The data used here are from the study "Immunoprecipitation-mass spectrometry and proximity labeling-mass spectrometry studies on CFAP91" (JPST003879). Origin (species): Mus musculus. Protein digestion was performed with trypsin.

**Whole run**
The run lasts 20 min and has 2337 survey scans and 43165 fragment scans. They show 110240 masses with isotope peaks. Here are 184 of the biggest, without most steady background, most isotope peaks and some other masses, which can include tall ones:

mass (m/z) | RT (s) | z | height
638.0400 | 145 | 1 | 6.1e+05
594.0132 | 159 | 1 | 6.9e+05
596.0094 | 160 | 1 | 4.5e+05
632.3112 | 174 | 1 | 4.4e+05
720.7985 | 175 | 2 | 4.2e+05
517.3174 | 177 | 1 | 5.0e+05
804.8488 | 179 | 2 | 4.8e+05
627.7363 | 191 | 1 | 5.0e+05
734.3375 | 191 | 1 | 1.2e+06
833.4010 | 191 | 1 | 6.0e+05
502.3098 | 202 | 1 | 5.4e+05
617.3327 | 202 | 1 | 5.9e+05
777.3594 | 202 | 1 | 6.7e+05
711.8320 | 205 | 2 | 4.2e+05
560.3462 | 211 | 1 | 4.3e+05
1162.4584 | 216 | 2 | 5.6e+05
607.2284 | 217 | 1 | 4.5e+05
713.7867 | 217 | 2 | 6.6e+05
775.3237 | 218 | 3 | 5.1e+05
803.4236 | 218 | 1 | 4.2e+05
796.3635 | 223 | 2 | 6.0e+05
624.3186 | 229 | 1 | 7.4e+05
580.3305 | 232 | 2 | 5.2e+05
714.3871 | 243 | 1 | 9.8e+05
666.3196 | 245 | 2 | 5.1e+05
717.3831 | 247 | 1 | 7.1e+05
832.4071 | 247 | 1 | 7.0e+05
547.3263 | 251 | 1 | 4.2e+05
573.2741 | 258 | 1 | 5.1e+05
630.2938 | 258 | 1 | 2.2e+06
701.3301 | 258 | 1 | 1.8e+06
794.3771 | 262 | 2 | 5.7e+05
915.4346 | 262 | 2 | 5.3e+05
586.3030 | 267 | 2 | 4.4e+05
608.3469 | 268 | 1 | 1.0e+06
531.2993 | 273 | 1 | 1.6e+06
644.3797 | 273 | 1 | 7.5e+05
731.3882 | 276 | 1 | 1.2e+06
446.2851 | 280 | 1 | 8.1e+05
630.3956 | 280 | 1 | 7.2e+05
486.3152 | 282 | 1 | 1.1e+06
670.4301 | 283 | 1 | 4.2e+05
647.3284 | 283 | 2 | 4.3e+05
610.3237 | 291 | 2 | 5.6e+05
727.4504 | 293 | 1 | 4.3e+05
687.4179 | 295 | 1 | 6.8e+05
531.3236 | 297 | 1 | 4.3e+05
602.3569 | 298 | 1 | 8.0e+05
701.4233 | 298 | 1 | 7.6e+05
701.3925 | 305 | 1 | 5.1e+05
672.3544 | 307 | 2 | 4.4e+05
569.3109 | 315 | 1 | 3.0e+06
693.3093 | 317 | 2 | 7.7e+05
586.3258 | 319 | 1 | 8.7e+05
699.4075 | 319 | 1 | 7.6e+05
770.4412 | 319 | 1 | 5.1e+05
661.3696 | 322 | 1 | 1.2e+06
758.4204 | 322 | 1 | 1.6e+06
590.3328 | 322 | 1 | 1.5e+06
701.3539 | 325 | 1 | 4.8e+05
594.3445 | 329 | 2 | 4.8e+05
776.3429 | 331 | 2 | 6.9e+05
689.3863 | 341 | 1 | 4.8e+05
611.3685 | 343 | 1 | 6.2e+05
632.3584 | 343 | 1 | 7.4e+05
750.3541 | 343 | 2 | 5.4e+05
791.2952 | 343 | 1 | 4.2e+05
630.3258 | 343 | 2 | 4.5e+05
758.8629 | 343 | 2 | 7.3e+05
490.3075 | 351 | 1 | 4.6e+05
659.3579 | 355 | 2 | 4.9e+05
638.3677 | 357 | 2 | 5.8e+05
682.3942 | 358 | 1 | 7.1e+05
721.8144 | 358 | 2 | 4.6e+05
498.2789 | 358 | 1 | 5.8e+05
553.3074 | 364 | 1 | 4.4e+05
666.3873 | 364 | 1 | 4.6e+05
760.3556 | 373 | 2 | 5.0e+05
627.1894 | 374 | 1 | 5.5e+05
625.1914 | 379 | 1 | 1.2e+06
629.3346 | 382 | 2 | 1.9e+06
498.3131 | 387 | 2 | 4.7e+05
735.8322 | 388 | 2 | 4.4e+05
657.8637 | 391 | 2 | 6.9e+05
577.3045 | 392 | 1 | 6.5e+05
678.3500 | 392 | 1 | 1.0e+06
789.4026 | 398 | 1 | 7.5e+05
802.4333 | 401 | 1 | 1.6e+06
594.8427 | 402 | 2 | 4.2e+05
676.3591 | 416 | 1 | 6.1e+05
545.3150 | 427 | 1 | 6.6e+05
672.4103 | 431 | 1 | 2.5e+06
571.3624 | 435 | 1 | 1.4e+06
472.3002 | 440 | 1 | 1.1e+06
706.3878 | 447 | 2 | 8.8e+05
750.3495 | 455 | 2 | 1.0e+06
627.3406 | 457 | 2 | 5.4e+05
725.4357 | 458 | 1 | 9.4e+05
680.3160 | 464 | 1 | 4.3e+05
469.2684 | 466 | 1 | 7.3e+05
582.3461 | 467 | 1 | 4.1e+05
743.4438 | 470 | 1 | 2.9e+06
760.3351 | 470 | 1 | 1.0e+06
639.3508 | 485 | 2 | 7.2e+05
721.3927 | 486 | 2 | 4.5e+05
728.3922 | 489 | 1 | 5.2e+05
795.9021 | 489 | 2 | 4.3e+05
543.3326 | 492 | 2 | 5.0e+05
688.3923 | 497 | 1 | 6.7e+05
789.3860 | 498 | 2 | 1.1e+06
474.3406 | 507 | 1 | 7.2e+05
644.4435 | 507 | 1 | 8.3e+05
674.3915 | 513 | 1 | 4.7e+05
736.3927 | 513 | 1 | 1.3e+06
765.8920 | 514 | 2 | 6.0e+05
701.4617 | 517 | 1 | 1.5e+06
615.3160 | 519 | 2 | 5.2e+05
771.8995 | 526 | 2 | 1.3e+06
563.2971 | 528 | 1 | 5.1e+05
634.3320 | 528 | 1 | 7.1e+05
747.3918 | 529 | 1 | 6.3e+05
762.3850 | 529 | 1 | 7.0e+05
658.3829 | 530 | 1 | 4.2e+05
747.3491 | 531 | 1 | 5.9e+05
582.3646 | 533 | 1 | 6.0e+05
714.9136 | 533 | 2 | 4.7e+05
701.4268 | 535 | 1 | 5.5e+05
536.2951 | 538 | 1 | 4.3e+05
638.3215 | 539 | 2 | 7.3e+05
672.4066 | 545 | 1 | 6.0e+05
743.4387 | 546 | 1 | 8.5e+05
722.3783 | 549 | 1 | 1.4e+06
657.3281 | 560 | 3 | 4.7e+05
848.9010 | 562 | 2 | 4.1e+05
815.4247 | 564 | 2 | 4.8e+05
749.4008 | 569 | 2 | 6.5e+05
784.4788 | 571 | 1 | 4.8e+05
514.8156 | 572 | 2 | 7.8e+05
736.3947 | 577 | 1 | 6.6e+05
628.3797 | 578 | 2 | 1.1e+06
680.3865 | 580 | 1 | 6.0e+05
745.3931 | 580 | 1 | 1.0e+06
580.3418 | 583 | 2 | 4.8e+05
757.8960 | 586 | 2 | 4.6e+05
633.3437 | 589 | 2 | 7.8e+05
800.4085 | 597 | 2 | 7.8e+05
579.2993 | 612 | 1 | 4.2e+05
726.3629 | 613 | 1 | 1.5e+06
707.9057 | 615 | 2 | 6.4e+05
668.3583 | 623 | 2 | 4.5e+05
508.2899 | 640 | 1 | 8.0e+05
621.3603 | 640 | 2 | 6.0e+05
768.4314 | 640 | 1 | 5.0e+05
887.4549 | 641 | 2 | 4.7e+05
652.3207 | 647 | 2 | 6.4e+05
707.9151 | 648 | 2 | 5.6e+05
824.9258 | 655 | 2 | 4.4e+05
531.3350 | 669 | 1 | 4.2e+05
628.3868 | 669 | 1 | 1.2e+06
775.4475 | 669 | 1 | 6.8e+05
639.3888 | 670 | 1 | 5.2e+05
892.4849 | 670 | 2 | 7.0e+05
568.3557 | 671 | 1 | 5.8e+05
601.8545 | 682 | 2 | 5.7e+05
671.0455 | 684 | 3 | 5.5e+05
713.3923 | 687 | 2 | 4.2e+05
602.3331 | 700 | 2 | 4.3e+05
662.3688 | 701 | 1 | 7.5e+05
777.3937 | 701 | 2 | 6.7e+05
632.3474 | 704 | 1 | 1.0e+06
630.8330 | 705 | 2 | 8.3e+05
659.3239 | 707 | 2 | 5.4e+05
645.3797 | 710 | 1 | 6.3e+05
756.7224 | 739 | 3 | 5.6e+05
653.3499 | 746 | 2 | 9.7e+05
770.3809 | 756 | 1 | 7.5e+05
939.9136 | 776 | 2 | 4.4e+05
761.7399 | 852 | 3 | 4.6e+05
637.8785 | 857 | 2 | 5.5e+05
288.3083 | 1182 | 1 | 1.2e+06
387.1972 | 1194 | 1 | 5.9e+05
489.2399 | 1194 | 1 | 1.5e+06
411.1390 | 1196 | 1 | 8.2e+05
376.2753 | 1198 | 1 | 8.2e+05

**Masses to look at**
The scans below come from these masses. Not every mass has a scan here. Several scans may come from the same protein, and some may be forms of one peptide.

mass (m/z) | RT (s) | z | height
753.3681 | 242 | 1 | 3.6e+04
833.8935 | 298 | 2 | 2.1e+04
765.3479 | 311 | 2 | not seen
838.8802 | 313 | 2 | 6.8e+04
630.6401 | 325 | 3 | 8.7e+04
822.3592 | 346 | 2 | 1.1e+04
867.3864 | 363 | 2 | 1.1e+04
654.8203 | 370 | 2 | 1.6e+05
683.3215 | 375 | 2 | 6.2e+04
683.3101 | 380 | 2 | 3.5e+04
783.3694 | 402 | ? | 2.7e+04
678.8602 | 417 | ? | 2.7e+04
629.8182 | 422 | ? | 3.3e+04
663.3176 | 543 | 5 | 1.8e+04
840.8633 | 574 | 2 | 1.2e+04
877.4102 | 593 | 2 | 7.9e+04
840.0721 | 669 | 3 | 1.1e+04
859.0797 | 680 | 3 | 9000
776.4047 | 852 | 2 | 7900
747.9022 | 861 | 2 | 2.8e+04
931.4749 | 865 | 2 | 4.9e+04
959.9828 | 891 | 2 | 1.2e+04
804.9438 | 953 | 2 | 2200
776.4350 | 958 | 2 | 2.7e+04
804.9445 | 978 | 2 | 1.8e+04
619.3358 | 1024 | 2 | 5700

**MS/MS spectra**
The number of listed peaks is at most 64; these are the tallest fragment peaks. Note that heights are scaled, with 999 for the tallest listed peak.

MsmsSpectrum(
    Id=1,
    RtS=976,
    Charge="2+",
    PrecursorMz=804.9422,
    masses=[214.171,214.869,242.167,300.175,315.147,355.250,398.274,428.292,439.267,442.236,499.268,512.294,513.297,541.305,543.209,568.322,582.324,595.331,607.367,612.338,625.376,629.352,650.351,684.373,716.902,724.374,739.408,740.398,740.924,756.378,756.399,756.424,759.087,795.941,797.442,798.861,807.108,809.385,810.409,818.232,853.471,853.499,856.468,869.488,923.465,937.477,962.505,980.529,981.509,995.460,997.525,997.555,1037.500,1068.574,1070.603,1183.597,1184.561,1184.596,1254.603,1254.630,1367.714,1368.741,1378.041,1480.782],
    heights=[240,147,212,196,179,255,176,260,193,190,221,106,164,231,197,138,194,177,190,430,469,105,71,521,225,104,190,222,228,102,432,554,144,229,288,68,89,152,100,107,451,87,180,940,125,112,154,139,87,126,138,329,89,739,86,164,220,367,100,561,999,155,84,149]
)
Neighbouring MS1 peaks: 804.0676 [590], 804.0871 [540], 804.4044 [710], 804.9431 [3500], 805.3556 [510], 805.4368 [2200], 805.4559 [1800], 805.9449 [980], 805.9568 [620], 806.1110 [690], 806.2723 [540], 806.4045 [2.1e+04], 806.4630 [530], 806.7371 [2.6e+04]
Identified fragments:
625.376	y5
756.399	y6
869.488	y7
997.555	y8
1068.574	y9
1183.597	y10
1254.630	y11
1367.714	y12
684.373	y12^2
740.924	y13^2
541.305	b5
612.338	b6
740.398	b7
853.471	b8
607.367	y5-H2O
980.529	y8-NH3
795.941	parent-H2O^2
Call: (cam)-ALLADAQIMLDHLK (probable, 85%); alternatively something else (outside chance, 15%)
From: Unconventional myosin-XVIIIa (Myo18a, Q9JMH9)

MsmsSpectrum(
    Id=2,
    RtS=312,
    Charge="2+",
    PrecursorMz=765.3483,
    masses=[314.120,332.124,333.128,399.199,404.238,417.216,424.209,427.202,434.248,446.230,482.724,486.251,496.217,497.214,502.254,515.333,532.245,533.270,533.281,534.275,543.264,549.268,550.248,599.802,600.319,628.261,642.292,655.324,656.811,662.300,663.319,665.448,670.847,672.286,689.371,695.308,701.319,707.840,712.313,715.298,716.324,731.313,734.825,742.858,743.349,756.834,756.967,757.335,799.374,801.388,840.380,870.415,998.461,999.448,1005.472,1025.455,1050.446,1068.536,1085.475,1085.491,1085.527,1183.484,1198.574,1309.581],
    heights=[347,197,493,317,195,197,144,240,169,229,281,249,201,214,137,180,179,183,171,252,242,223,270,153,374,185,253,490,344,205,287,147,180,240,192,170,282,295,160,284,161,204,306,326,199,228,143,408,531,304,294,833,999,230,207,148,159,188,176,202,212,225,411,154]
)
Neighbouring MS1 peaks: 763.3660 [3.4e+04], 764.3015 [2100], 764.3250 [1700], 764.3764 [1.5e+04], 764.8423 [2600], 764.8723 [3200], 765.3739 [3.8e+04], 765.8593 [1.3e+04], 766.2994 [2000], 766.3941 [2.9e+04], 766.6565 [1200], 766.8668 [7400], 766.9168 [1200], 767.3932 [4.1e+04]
Identified fragments:
533.270	y4
662.300	y5
799.374	y6
870.415	y7
998.461	y8
1085.491	y9
1198.574	y10
599.802	y10^2
707.840	y12^2
731.313	b7
427.202	y7-NH3^2
756.834	parent-NH3^2
757.335	parent-NH3^2 isotope
Call: DSELSQAHEETQR (secure, 99%)
From: Unconventional myosin-XVIIIa (Myo18a, Q9JMH9)

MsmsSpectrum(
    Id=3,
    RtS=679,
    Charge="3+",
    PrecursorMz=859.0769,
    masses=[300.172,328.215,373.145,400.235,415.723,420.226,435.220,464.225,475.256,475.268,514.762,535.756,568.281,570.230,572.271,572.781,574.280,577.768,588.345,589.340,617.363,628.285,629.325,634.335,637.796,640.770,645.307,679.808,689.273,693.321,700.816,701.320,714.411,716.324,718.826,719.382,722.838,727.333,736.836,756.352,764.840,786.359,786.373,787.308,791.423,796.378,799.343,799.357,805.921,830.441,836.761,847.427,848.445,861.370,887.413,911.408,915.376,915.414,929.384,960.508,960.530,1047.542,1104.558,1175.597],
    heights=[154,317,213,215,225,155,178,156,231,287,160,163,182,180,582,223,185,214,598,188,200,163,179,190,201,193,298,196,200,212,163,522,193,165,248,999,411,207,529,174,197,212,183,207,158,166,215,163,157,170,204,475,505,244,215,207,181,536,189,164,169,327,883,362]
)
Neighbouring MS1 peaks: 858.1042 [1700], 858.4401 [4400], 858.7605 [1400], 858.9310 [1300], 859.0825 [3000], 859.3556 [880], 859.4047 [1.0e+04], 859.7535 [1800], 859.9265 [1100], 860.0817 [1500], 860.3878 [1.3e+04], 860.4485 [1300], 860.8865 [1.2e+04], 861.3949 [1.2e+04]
Identified fragments:
475.256	y4
588.345	y5
719.382	y6
847.427	y7
960.508	y8
1047.542	y9
1104.558	y10
1175.597	y11
786.359	b6
915.414	b7
572.271	b9^2
700.816	b11^2
764.840	b13^2
727.333	b12-H2O^2
799.357	b14-H2O^2
887.413	a7
Call: (cam)-VKDQEEELDEQAGSIQMLEQAK (uncertain, 40%); alternatively VKD(cam)QEEELDEQAGSIQMLEQAK (outside chance, 10%); alternatively VKDQEE(cam)ELDEQAGSIQMLEQAK (outside chance, 5%); alternatively VKDQE(cam)EELDEQAGSIQMLEQAK (outside chance, 5%); alternatively something else (uncertain, 40%)
Same sequence; the site is what is uncertain.
From: Unconventional myosin-XVIIIa (Myo18a, Q9JMH9), if the peptide is right

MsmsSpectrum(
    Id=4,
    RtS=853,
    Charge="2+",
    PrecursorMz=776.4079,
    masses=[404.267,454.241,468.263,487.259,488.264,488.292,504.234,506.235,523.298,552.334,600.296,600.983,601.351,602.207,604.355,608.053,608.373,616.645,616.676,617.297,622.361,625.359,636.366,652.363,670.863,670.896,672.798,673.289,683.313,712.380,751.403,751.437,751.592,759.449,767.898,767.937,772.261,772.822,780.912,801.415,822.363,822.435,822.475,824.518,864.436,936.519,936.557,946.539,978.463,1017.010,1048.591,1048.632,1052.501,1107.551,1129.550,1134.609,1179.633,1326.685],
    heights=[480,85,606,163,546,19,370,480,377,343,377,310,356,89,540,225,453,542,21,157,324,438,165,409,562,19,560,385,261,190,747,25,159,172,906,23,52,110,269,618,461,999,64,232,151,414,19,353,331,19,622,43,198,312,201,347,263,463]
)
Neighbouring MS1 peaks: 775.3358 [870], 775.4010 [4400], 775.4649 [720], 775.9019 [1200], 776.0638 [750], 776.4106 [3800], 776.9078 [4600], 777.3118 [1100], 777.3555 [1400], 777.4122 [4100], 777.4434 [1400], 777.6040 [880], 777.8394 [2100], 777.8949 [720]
Identified fragments: nothing assigned
Call: none found

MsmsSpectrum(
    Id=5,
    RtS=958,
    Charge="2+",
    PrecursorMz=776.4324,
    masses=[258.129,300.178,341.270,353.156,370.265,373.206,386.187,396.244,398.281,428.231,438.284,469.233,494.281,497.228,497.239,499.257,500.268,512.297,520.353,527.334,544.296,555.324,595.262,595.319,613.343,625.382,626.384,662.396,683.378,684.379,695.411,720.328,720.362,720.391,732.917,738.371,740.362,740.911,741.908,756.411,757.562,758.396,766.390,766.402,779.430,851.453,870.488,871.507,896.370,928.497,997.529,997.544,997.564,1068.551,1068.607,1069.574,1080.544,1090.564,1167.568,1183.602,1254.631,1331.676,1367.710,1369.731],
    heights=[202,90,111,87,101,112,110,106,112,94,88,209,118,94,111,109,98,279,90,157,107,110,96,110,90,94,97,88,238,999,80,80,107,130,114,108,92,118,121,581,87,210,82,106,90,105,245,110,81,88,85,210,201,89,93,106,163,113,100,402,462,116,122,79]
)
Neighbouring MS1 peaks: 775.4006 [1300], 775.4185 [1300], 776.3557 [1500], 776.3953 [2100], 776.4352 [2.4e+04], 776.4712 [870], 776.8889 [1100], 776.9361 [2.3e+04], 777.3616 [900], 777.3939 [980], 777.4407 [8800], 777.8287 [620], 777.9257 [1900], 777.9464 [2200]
Against scan 1, this peptide measures about 57.02 Da lighter. The peaks in common include scan 1's y6, y8, y10, y11, y12, y12^2 and y13^2. Shifted by that mass: scan 1's b6 to 555.324, b7 to 683.378.
Identified fragments:
756.411	y6
997.544	y8
1068.607	y9
1183.602	y10
1254.631	y11
1367.710	y12
684.379	y12^2
740.911	y13^2
555.324	b6
683.378	b7
494.281	y4-H2O
779.430	b8-NH3
Call: ALLADAQIMLDHLK (secure, 99%)
From: Unconventional myosin-XVIIIa (Myo18a, Q9JMH9)

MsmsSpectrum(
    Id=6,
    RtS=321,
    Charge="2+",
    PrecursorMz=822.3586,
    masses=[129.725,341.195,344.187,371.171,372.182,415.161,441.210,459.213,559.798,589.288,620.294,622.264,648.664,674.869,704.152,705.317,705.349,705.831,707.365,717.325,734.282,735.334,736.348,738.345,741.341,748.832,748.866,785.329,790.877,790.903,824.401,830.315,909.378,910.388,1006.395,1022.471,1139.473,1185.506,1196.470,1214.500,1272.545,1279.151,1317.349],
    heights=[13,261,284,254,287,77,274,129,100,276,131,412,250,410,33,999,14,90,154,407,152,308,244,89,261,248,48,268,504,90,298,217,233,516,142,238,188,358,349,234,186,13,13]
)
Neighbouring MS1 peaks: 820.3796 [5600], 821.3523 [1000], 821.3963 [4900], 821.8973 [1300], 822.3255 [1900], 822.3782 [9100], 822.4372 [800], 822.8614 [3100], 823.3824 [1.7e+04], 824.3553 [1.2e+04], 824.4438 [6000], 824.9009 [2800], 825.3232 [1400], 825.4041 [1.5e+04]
Identified fragments:
620.294	y5
909.378	y8
1022.471	y9
1185.506	y10
1272.545	y11
705.317	y12^2
748.832	y13^2
622.264	b5
735.334	b6
1139.473	b10
717.325	b6-H2O
Call: FSHSYLSDSDTE(cam)AK (outside chance, 30%); alternatively FSHSYLSDSD(cam)TEAK (outside chance, 20%); alternatively FSHSYLSD(cam)SDTEAK (outside chance, 10%); alternatively something else (uncertain, 40%)
Same sequence; the site is what is uncertain.
From: Unconventional myosin-XVIIIa (Myo18a, Q9JMH9), if the peptide is right

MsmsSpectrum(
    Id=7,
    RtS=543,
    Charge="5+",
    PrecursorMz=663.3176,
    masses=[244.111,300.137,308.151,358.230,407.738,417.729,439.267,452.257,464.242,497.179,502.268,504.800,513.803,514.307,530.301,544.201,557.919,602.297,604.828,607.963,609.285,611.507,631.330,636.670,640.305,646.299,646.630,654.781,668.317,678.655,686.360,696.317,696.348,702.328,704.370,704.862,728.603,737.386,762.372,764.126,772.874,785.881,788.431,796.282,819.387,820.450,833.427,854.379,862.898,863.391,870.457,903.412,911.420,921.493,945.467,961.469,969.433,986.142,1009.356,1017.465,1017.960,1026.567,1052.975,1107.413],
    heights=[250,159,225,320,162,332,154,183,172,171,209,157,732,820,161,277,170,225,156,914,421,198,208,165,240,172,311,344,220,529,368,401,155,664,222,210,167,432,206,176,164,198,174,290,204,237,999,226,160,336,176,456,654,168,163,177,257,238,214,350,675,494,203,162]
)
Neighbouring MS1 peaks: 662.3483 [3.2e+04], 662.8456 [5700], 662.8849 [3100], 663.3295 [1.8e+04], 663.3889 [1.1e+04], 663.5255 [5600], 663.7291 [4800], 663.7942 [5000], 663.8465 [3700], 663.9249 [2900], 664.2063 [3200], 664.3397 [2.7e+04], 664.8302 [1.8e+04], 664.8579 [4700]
Identified fragments:
1026.567	y9
819.387	y14^2
862.898	y15^2
911.420	y16^2
646.299	y17^3
1017.465	y18^2
678.655	y18^3
1052.975	y19^2
702.328	y19^3
1017.960	b19^2
854.379	y15-NH3^2
631.330	b12-H2O^2
785.881	b15-H2O^2
609.285	int PTSHW
646.630	y17^3 isotope
Call: SSSPTSHWKPLAPDPSDDEHDPVDSISRPR (probable, 90%)
From: Unconventional myosin-XVIIIa (Myo18a, Q9JMH9)

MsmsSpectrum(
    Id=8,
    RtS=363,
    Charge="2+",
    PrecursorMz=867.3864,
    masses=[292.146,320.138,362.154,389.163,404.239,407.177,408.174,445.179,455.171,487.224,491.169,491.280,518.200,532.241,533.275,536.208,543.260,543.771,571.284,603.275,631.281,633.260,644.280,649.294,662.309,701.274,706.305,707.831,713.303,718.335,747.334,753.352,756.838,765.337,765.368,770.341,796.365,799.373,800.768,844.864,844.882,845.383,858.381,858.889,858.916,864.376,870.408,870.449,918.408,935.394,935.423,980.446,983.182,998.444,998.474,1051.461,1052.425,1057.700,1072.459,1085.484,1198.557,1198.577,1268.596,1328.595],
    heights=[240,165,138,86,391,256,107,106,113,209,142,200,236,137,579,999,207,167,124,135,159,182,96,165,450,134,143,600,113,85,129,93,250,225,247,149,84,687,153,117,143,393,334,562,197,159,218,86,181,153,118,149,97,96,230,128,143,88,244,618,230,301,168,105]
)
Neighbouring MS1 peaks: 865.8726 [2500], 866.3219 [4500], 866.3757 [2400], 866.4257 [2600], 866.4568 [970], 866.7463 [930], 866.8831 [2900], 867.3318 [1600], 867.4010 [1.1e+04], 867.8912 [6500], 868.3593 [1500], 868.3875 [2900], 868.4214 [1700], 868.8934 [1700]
Relative to scan 2, this peptide measures about 204.08 Da heavier. The peaks in common include scan 2's y4, y5, y6, y7, y8, y9, y10 and y12^2.
Identified fragments:
533.275	y4
662.309	y5
799.373	y6
870.408	y7
998.474	y8
1085.484	y9
543.260	y9^2
1198.577	y10
707.831	y12^2
765.337	y13^2
536.208	b4
649.294	b5
864.376	b7
935.423	b8
1072.459	b9
980.446	y8-H2O
756.838	y13-NH3^2
631.281	b5-H2O
858.381	parent-H2O^2
858.889	parent-NH3^2
Call: (cam)-FDSELSQAHEETQR (favoured, 80%); alternatively something else (outside chance, 20%)
From: Unconventional myosin-XVIIIa (Myo18a, Q9JMH9), if the peptide is right

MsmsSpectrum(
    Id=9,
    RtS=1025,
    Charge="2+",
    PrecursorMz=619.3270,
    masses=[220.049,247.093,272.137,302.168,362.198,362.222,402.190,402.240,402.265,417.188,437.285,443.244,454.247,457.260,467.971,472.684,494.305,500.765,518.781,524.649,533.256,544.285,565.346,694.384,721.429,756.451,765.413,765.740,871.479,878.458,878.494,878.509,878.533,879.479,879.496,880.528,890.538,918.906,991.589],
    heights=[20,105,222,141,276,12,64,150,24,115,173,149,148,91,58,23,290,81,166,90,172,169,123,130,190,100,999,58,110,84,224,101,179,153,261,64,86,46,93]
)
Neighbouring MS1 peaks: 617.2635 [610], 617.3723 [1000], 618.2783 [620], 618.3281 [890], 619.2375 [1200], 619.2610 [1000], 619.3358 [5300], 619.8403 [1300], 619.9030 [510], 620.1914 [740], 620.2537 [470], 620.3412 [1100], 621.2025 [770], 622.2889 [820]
Identified fragments:
494.305	y4
565.346	y5
694.384	y6
765.413	y7
878.494	y8
991.589	y9
544.285	b5
Call: DMLLAEAFSLK (secure, 99%)
From: Unconventional myosin-XVIIIa (Myo18a, Q9JMH9)

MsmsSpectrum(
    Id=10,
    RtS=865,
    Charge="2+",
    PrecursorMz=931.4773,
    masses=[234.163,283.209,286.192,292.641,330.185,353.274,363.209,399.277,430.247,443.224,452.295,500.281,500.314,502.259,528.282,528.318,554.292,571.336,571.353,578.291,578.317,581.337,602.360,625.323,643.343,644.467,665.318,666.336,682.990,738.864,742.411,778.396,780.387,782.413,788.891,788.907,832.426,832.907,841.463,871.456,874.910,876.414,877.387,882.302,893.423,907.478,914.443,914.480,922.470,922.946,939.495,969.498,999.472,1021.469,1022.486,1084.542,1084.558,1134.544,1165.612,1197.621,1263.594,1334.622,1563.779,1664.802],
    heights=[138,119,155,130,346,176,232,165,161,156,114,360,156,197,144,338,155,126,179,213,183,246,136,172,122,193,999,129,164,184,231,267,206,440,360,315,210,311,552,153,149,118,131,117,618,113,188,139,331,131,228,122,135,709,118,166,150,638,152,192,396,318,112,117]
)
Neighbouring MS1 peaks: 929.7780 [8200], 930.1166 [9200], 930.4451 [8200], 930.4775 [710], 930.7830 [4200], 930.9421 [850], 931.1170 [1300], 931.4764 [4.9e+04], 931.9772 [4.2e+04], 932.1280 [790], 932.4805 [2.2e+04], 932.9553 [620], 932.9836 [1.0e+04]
Identified fragments:
665.318	y6
778.396	y7
893.423	y8
1021.469	y9
1134.544	y10
1263.594	y11
1334.622	y12
788.891	y14^2
841.463	b8
1084.558	b10
1197.621	b11
780.387	y14-NH3^2
581.337	b6-H2O
922.470	parent-H2O^2
922.946	parent-NH3^2
Call: VVSLEAELQDISSQESK (secure, 99%)
From: Unconventional myosin-XVIIIa (Myo18a, Q9JMH9)

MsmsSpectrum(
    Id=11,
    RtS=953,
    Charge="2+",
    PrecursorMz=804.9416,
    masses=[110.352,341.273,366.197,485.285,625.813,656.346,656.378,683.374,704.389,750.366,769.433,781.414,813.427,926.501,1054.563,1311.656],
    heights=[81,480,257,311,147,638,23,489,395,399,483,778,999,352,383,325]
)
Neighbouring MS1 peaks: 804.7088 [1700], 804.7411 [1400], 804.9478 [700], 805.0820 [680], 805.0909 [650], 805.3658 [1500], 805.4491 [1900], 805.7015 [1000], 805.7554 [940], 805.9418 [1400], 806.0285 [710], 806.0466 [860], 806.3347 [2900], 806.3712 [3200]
Identified fragments:
813.427	y6
926.501	y7
1054.563	y8
1311.656	y11
656.346	y11^2
769.433	y13^2
683.374	b7
Call: ALLADAQIMLDH(cam)LK (outside chance, 25%); alternatively ALLADAQIMLD(cam)HLK (outside chance, 10%); alternatively something else (favoured, 65%)
Same sequence; the site is what is uncertain.
From: Unconventional myosin-XVIIIa (Myo18a, Q9JMH9), if the peptide is right

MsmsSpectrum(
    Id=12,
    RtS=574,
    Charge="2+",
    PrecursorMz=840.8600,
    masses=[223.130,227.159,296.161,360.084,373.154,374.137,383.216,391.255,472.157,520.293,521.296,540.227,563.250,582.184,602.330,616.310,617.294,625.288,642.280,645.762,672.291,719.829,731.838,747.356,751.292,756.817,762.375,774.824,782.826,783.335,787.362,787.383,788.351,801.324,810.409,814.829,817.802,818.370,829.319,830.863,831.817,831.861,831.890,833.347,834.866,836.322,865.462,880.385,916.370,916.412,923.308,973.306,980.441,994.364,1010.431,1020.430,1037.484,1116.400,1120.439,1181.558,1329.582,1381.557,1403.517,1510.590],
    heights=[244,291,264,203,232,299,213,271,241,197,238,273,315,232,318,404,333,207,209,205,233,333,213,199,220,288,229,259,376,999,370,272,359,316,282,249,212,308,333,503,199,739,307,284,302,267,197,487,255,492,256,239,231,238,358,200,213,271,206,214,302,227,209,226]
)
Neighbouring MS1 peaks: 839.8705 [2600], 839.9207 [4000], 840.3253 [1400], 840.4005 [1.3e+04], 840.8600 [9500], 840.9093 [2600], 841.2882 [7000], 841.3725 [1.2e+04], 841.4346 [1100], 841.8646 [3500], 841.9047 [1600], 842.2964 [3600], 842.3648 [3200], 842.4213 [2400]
Identified fragments:
880.385	y7
1381.557	y11
1510.590	y12
672.291	b5
801.324	b6
916.370	b7
616.310	y5-H2O
617.294	y5-NH3
747.356	y6-H2O
831.861	parent-H2O^2
Call: (cam)-LEEDQEDMNELMK (outside chance, 30%); alternatively something else (favoured, 70%)
From: Unconventional myosin-XVIIIa (Myo18a, Q9JMH9), if the peptide is right

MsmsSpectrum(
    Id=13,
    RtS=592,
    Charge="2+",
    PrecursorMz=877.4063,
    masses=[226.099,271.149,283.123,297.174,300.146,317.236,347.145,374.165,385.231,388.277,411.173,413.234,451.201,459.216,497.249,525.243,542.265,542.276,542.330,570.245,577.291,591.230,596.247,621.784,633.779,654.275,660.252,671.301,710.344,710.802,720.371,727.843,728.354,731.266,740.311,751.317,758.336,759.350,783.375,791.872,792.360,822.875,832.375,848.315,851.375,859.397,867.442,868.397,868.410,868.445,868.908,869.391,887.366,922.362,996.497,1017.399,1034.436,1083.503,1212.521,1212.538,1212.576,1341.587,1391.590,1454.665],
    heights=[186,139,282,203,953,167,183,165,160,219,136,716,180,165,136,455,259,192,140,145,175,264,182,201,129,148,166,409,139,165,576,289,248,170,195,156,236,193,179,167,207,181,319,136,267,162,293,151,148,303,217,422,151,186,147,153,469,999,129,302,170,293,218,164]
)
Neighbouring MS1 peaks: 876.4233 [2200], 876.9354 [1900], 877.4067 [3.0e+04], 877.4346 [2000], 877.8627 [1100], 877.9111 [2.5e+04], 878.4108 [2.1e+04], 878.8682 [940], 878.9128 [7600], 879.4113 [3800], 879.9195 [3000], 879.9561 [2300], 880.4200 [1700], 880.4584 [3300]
Identified fragments:
720.371	y7
867.442	y8
996.497	y9
1083.503	y10
1212.538	y11
1341.587	y12
1454.665	y13
727.843	y13^2
791.872	y14^2
542.265	b4
671.301	b5
758.336	b6
887.366	b7
1034.436	b8
783.375	y14-NH3^2
654.275	b5-NH3
740.311	b6-H2O
1017.399	b8-NH3
868.397	parent-H2O^2
868.908	parent-NH3^2
868.445	y8 isotope
Call: (cam)-NQLEESEFTC(cam)AAAVK (probable, 90%)
From: Unconventional myosin-XVIIIa (Myo18a, Q9JMH9)

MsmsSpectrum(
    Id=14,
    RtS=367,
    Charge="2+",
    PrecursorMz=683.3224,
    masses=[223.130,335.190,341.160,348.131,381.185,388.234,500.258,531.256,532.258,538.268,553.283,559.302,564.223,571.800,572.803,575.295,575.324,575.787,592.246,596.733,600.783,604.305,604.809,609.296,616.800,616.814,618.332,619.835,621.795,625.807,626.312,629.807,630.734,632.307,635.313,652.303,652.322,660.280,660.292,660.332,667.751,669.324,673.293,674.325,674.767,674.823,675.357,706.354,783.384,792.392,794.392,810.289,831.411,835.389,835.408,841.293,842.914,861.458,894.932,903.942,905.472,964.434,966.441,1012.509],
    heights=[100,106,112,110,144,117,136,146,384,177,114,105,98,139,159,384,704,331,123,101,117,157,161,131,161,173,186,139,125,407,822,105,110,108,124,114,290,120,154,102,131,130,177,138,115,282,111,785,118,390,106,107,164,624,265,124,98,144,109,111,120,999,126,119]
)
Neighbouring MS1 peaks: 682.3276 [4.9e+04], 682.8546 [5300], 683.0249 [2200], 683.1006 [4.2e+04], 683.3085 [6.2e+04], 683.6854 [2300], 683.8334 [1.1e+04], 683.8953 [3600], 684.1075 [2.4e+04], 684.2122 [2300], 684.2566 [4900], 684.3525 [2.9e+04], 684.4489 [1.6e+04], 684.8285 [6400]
Identified fragments:
575.324	y5
706.354	y6
835.389	y7
964.434	y8
625.807	y10^2
660.280	b5
616.800	y10-H2O^2
674.325	parent-H2O^2
Call: DTK(cam)EEMSELAR (favoured, 65%); alternatively D(cam)TKEEMSELAR (outside chance, 5%); alternatively something else (outside chance, 30%)
Same sequence; the site is what is uncertain.
From: Unconventional myosin-XVIIIa (Myo18a, Q9JMH9), if the peptide is right

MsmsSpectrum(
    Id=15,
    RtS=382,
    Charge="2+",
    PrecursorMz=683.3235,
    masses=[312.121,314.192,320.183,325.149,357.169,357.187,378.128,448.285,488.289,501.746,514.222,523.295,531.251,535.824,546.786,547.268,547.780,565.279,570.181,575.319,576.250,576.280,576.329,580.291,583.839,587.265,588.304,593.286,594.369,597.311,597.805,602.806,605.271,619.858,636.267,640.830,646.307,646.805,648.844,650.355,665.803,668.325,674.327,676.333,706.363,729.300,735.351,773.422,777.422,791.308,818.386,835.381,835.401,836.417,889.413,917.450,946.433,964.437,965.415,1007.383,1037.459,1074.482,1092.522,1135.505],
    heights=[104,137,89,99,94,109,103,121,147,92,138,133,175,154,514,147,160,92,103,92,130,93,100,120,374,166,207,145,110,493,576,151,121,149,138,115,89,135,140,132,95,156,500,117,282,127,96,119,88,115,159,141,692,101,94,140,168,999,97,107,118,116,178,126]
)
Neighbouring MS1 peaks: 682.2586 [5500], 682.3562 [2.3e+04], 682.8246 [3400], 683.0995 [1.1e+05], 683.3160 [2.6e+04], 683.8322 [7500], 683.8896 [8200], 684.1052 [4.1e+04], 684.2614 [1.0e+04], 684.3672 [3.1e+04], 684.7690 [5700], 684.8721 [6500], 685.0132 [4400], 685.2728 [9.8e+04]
Identified fragments:
488.289	y4
575.319	y5
706.363	y6
835.401	y7
964.437	y8
1092.522	y9
531.251	b4
791.308	b6
1007.383	b8
818.386	y7-NH3
946.433	y8-H2O
514.222	b4-NH3
587.265	b10-H2O^2
674.327	parent-H2O^2
Call: (cam)-DTKEEMSELAR (outside chance, 30%); alternatively D(cam)TKEEMSELAR (outside chance, 25%); alternatively DTK(cam)EEMSELAR (outside chance, 10%); alternatively something else (outside chance, 35%)
Same sequence; the site is what is uncertain.
From: Unconventional myosin-XVIIIa (Myo18a, Q9JMH9), if the peptide is right

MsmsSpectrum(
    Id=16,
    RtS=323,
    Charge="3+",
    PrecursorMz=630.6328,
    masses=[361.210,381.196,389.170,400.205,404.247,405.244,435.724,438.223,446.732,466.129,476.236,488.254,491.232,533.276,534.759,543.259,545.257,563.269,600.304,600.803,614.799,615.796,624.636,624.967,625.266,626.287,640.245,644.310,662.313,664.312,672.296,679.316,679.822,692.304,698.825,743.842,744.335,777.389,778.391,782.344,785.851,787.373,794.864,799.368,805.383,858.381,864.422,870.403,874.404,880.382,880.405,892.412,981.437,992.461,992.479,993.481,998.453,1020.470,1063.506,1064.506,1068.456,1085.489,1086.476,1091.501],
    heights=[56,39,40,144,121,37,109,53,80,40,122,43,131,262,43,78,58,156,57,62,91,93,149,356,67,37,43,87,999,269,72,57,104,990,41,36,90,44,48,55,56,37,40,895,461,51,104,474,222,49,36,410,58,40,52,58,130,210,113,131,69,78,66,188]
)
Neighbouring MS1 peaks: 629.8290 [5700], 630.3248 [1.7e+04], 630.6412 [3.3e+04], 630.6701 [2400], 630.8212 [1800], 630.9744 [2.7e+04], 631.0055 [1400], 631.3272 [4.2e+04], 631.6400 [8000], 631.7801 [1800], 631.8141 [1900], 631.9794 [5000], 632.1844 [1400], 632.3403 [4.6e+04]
Identified fragments:
533.276	y4
662.313	y5
799.368	y6
870.403	y7
998.453	y8
1085.489	y9
543.259	y9^2
664.312	y11^2
692.304	b5
805.383	b6
892.412	b7
1020.470	b8
1091.501	b9
614.799	b10^2
679.316	b11^2
743.842	b12^2
858.381	b14^2
644.310	y5-H2O
782.344	y6-NH3
981.437	y8-NH3
491.232	y8-NH3^2
1068.456	y9-NH3
698.825	y12-H2O^2
545.257	b4-H2O
787.373	b6-H2O
874.404	b7-H2O
785.851	b13-NH3^2
777.389	a6
864.422	a7
992.479	a8
624.636	parent-H2O^3
993.481	a8 isotope
Call: (cam)-RFDSELSQAHEETQR (uncertain, 50%); alternatively RFD(cam)SELSQAHEETQR (outside chance, 20%); alternatively RFDSE(cam)LSQAHEETQR (outside chance, 5%); alternatively something else (outside chance, 25%)
Same sequence; the site is what is uncertain.
From: Unconventional myosin-XVIIIa (Myo18a, Q9JMH9), if the peptide is right

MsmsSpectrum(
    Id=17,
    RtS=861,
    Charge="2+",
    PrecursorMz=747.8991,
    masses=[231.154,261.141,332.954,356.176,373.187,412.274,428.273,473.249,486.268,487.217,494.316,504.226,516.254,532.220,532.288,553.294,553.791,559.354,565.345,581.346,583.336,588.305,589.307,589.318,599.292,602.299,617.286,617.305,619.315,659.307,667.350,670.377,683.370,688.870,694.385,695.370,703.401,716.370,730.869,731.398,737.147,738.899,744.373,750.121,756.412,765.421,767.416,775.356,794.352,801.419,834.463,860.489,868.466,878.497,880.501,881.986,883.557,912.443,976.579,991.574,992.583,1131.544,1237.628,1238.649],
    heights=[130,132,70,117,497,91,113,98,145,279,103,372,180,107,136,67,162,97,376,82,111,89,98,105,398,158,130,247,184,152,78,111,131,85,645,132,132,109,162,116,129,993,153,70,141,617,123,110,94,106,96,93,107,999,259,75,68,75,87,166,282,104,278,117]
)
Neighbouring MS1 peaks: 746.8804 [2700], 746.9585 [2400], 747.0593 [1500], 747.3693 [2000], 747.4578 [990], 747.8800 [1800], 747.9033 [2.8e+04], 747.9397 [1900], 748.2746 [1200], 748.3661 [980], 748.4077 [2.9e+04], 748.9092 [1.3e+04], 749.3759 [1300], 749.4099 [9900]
Against scan 9, this peptide measures about 257.14 Da heavier. Shared peaks include scan 9's y5, y6, y7, y8 and y9. Shifted by that mass: scan 9's b5 to 801.419 (b7 here).
Identified fragments:
565.345	y5
694.385	y6
765.421	y7
878.497	y8
991.574	y9
1237.628	y11
683.370	y12^2
617.305	b5
801.419	b7
860.489	y8-H2O
553.294	y10-NH3^2
599.292	b5-H2O
912.443	b8-H2O
1131.544	b10-NH3
589.307	a5
738.899	parent-H2O^2
Call: EKDMLLAEAFSLK (secure, 99%)
From: Unconventional myosin-XVIIIa (Myo18a, Q9JMH9)

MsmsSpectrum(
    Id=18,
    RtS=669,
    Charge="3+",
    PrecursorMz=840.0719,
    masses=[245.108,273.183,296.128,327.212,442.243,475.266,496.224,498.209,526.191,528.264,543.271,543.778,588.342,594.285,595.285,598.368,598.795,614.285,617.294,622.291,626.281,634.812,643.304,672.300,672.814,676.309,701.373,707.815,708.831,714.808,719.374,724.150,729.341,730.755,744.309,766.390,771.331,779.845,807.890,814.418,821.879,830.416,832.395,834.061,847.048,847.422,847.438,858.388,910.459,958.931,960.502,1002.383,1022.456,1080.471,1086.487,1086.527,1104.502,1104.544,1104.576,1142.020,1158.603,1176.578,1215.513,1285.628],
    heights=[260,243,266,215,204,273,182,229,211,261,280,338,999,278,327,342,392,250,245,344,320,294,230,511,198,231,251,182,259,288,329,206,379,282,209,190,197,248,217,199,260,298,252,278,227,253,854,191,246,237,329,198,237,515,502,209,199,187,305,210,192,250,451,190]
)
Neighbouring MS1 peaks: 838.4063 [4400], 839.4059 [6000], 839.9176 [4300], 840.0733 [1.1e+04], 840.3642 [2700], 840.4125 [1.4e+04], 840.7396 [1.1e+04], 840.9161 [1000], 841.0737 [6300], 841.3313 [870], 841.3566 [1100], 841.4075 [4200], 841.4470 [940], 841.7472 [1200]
Identified fragments:
588.342	y5
719.374	y6
847.438	y7
960.502	y8
1104.576	y10
729.341	b6
858.388	b7
1086.487	b9
672.300	b11^2
707.815	b12^2
779.845	b14^2
701.373	y6-H2O
830.416	y7-NH3
543.778	y10-H2O^2
1158.603	y11-NH3
771.331	b14-NH3^2
1142.020	b20-H2O^2
834.061	parent-H2O^3
Call: VKDQEEELDEQAGSIQMLEQAK (probable, 90%)
From: Unconventional myosin-XVIIIa (Myo18a, Q9JMH9)

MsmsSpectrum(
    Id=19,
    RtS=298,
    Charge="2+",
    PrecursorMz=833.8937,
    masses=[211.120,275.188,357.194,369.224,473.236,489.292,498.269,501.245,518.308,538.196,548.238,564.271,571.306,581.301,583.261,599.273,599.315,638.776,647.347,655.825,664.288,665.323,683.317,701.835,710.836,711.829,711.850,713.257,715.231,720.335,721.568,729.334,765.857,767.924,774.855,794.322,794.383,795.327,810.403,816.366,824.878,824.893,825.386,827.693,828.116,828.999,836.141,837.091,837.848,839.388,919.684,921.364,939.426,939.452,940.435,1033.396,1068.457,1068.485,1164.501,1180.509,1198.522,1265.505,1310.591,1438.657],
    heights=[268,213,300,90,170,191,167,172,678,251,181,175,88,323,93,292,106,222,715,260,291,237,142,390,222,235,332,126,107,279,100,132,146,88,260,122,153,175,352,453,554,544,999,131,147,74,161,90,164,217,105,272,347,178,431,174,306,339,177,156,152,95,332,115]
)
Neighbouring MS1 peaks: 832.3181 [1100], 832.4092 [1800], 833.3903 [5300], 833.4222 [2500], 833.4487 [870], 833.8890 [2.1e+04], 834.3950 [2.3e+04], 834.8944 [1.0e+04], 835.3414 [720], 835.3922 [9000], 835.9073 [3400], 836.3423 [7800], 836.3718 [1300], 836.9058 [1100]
Identified fragments:
647.347	y5
810.403	y6
939.452	y7
1068.485	y8
599.273	y9^2
1310.591	y10
655.825	y10^2
1438.657	y11
599.315	b5
1180.509	y9-NH3
710.836	y11-H2O^2
581.301	b5-H2O
839.388	b7-H2O
824.893	parent-H2O^2
825.386	parent-NH3^2
Call: EVQLEEEYEDKQK (secure, 98%)
From: Unconventional myosin-XVIIIa (Myo18a, Q9JMH9)

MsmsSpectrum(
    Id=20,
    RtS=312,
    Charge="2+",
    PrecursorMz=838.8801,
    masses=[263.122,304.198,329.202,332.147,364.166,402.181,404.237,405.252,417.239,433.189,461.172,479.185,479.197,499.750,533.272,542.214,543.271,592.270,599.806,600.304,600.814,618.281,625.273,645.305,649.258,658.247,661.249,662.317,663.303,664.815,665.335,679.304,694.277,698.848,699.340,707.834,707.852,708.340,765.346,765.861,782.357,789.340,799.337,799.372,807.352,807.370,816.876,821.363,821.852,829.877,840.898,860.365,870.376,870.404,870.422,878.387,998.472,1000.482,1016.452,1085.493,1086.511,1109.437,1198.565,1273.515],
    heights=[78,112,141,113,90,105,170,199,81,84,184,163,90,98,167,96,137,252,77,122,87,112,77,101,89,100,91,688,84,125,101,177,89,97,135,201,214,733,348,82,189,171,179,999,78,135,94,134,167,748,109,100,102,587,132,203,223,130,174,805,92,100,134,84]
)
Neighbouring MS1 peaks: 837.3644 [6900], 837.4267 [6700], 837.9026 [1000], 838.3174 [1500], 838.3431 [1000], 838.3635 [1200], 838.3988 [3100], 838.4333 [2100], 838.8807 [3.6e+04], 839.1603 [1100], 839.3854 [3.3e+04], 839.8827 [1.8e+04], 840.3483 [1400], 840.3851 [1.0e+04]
Relative to scan 2, the neutral mass is about 147.06 Da heavier. Shared peaks include that scan's y4, y6, y7, y8, y9, y10, y10^2 and y12^2. Moved by the same mass: scan 2's b7 to 878.387 (b8 here).
Identified fragments:
533.272	y4
662.317	y5
799.372	y6
870.404	y7
998.472	y8
1085.493	y9
1198.565	y10
599.806	y10^2
707.834	y12^2
765.346	y13^2
479.185	b4
592.270	b5
679.304	b6
807.352	b7
878.387	b8
1273.515	b11
782.357	y6-NH3
461.172	b4-H2O
789.340	b7-H2O
860.365	b8-H2O
829.877	parent-H2O^2
Call: FDSELSQAHEETQR (secure, 99%)
From: Unconventional myosin-XVIIIa (Myo18a, Q9JMH9)

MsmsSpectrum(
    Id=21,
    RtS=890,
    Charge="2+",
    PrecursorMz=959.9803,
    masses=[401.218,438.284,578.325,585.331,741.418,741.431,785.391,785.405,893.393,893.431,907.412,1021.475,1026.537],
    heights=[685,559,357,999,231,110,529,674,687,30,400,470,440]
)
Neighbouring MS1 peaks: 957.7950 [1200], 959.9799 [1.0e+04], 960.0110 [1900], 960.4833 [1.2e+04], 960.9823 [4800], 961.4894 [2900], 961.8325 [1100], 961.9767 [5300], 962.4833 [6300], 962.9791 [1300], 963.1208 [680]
Identified fragments:
893.431	y8
1021.475	y9
585.331	b5
785.405	b7
1026.537	b9
Call: (cam)-VVSLEAELQDISSQESK (uncertain, 40%); alternatively something else (uncertain, 60%)
From: Unconventional myosin-XVIIIa (Myo18a, Q9JMH9), if the peptide is right

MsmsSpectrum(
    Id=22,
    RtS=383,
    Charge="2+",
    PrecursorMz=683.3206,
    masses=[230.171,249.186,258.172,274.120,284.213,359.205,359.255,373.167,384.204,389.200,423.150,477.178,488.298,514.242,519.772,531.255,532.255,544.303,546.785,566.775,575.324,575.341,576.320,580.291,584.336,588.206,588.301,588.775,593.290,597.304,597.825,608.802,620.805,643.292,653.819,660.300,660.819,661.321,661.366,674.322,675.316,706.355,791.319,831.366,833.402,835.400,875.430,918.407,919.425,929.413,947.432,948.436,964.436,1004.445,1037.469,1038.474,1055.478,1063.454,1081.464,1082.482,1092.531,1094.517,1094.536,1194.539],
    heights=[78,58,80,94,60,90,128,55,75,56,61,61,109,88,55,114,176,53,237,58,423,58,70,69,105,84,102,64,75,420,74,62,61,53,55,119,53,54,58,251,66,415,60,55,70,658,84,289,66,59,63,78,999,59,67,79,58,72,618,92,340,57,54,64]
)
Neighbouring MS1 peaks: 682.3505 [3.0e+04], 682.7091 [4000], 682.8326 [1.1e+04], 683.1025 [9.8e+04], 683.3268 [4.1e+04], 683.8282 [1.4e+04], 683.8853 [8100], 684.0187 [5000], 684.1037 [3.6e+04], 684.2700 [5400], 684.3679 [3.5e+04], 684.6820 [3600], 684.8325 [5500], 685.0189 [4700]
Identified fragments:
575.324	y5
706.355	y6
835.400	y7
964.436	y8
1092.531	y9
597.304	y10^2
791.319	b6
947.432	y8-NH3
588.301	y10-H2O^2
588.775	y10-NH3^2
674.322	parent-H2O^2
Call: D(cam)TKEEMSELAR (uncertain, 55%); alternatively (cam)-DTKEEMSELAR (outside chance, 35%); alternatively something else (outside chance, 10%)
Same sequence; the site is what is uncertain.
From: Unconventional myosin-XVIIIa (Myo18a, Q9JMH9)

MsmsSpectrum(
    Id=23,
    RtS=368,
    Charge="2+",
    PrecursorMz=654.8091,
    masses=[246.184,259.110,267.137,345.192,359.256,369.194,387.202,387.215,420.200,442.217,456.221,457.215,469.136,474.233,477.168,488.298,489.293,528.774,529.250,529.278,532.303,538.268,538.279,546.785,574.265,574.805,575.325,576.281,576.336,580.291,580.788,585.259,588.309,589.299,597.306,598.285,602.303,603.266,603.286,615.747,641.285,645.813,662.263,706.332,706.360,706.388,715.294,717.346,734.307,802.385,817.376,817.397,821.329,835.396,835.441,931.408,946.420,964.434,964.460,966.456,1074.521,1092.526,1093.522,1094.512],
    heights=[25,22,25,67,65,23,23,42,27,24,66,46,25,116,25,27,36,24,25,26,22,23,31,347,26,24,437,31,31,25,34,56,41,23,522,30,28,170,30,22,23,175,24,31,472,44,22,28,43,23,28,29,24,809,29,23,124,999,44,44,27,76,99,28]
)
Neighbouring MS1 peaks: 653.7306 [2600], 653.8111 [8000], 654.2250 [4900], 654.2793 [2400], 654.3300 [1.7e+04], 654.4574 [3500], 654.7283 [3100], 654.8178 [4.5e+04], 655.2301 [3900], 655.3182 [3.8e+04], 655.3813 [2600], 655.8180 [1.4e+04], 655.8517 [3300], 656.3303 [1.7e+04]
Identified fragments:
575.325	y5
706.360	y6
835.396	y7
964.434	y8
1092.526	y9
546.785	y9^2
597.306	y10^2
603.266	b5
734.307	b6
821.329	b7
817.397	y7-H2O
946.420	y8-H2O
1074.521	y9-H2O
538.268	y9-NH3^2
585.259	b5-H2O
645.813	parent-H2O^2
477.168	int EEMS
1093.522	y9 isotope
Call: DTKEEMSELAR (secure, 99%)
From: Unconventional myosin-XVIIIa (Myo18a, Q9JMH9)

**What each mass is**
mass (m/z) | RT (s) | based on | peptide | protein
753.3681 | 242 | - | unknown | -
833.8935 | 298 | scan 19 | EVQLEEEYEDKQK | Myo18a
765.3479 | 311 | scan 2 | DSELSQAHEETQR | Myo18a
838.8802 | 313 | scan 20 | FDSELSQAHEETQR | Myo18a
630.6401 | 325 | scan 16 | (cam)-RFDSELSQAHEETQR (only a guess) | Myo18a, if the peptide is right
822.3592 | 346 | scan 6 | FSHSYLSDSDTE(cam)AK (only a guess) | Myo18a, if the peptide is right
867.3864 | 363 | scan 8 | (cam)-FDSELSQAHEETQR (uncertain) | Myo18a, if the peptide is right
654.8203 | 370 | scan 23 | DTKEEMSELAR | Myo18a
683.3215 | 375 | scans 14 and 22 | DTK(cam)EEMSELAR (uncertain) | Myo18a, if the peptide is right
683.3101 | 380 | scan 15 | (cam)-DTKEEMSELAR (only a guess) | Myo18a, if the peptide is right
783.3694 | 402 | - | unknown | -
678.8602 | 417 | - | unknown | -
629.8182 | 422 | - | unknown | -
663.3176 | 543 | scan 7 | SSSPTSHWKPLAPDPSDDEHDPVDSISRPR | Myo18a
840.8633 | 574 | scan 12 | (cam)-LEEDQEDMNELMK (only a guess) | Myo18a, if the peptide is right
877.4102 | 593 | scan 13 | (cam)-NQLEESEFTC(cam)AAAVK | Myo18a
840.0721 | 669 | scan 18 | VKDQEEELDEQAGSIQMLEQAK | Myo18a
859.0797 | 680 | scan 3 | (cam)-VKDQEEELDEQAGSIQMLEQAK (only a guess) | Myo18a, if the peptide is right
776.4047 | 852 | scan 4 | unknown | -
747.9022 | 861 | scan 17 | EKDMLLAEAFSLK | Myo18a
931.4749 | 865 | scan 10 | VVSLEAELQDISSQESK | Myo18a
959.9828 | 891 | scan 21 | (cam)-VVSLEAELQDISSQESK (only a guess) | Myo18a, if the peptide is right
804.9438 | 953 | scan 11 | ALLADAQIMLDH(cam)LK (only a guess) | Myo18a, if the peptide is right
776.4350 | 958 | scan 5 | ALLADAQIMLDHLK | Myo18a
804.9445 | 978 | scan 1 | (cam)-ALLADAQIMLDHLK | Myo18a
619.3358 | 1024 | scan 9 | DMLLAEAFSLK | Myo18a

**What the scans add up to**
- Scans 1, 2, 5, 7, 9, 10, 13, 17, 18, 19, 20, 22 and 23: 11 peptides of Unconventional myosin-XVIIIa (Myo18a, Q9JMH9). These scans cover residues 1459-1472, 1483-1495, 1512-1528, 1547-1568, 1608-1620, 1659-1672, 1686-1700, 1878-1888 and 2001-2030 of its 2050 residues. Scans 3, 6, 8, 11, 12, 14, 15, 16 and 21 may belong here too.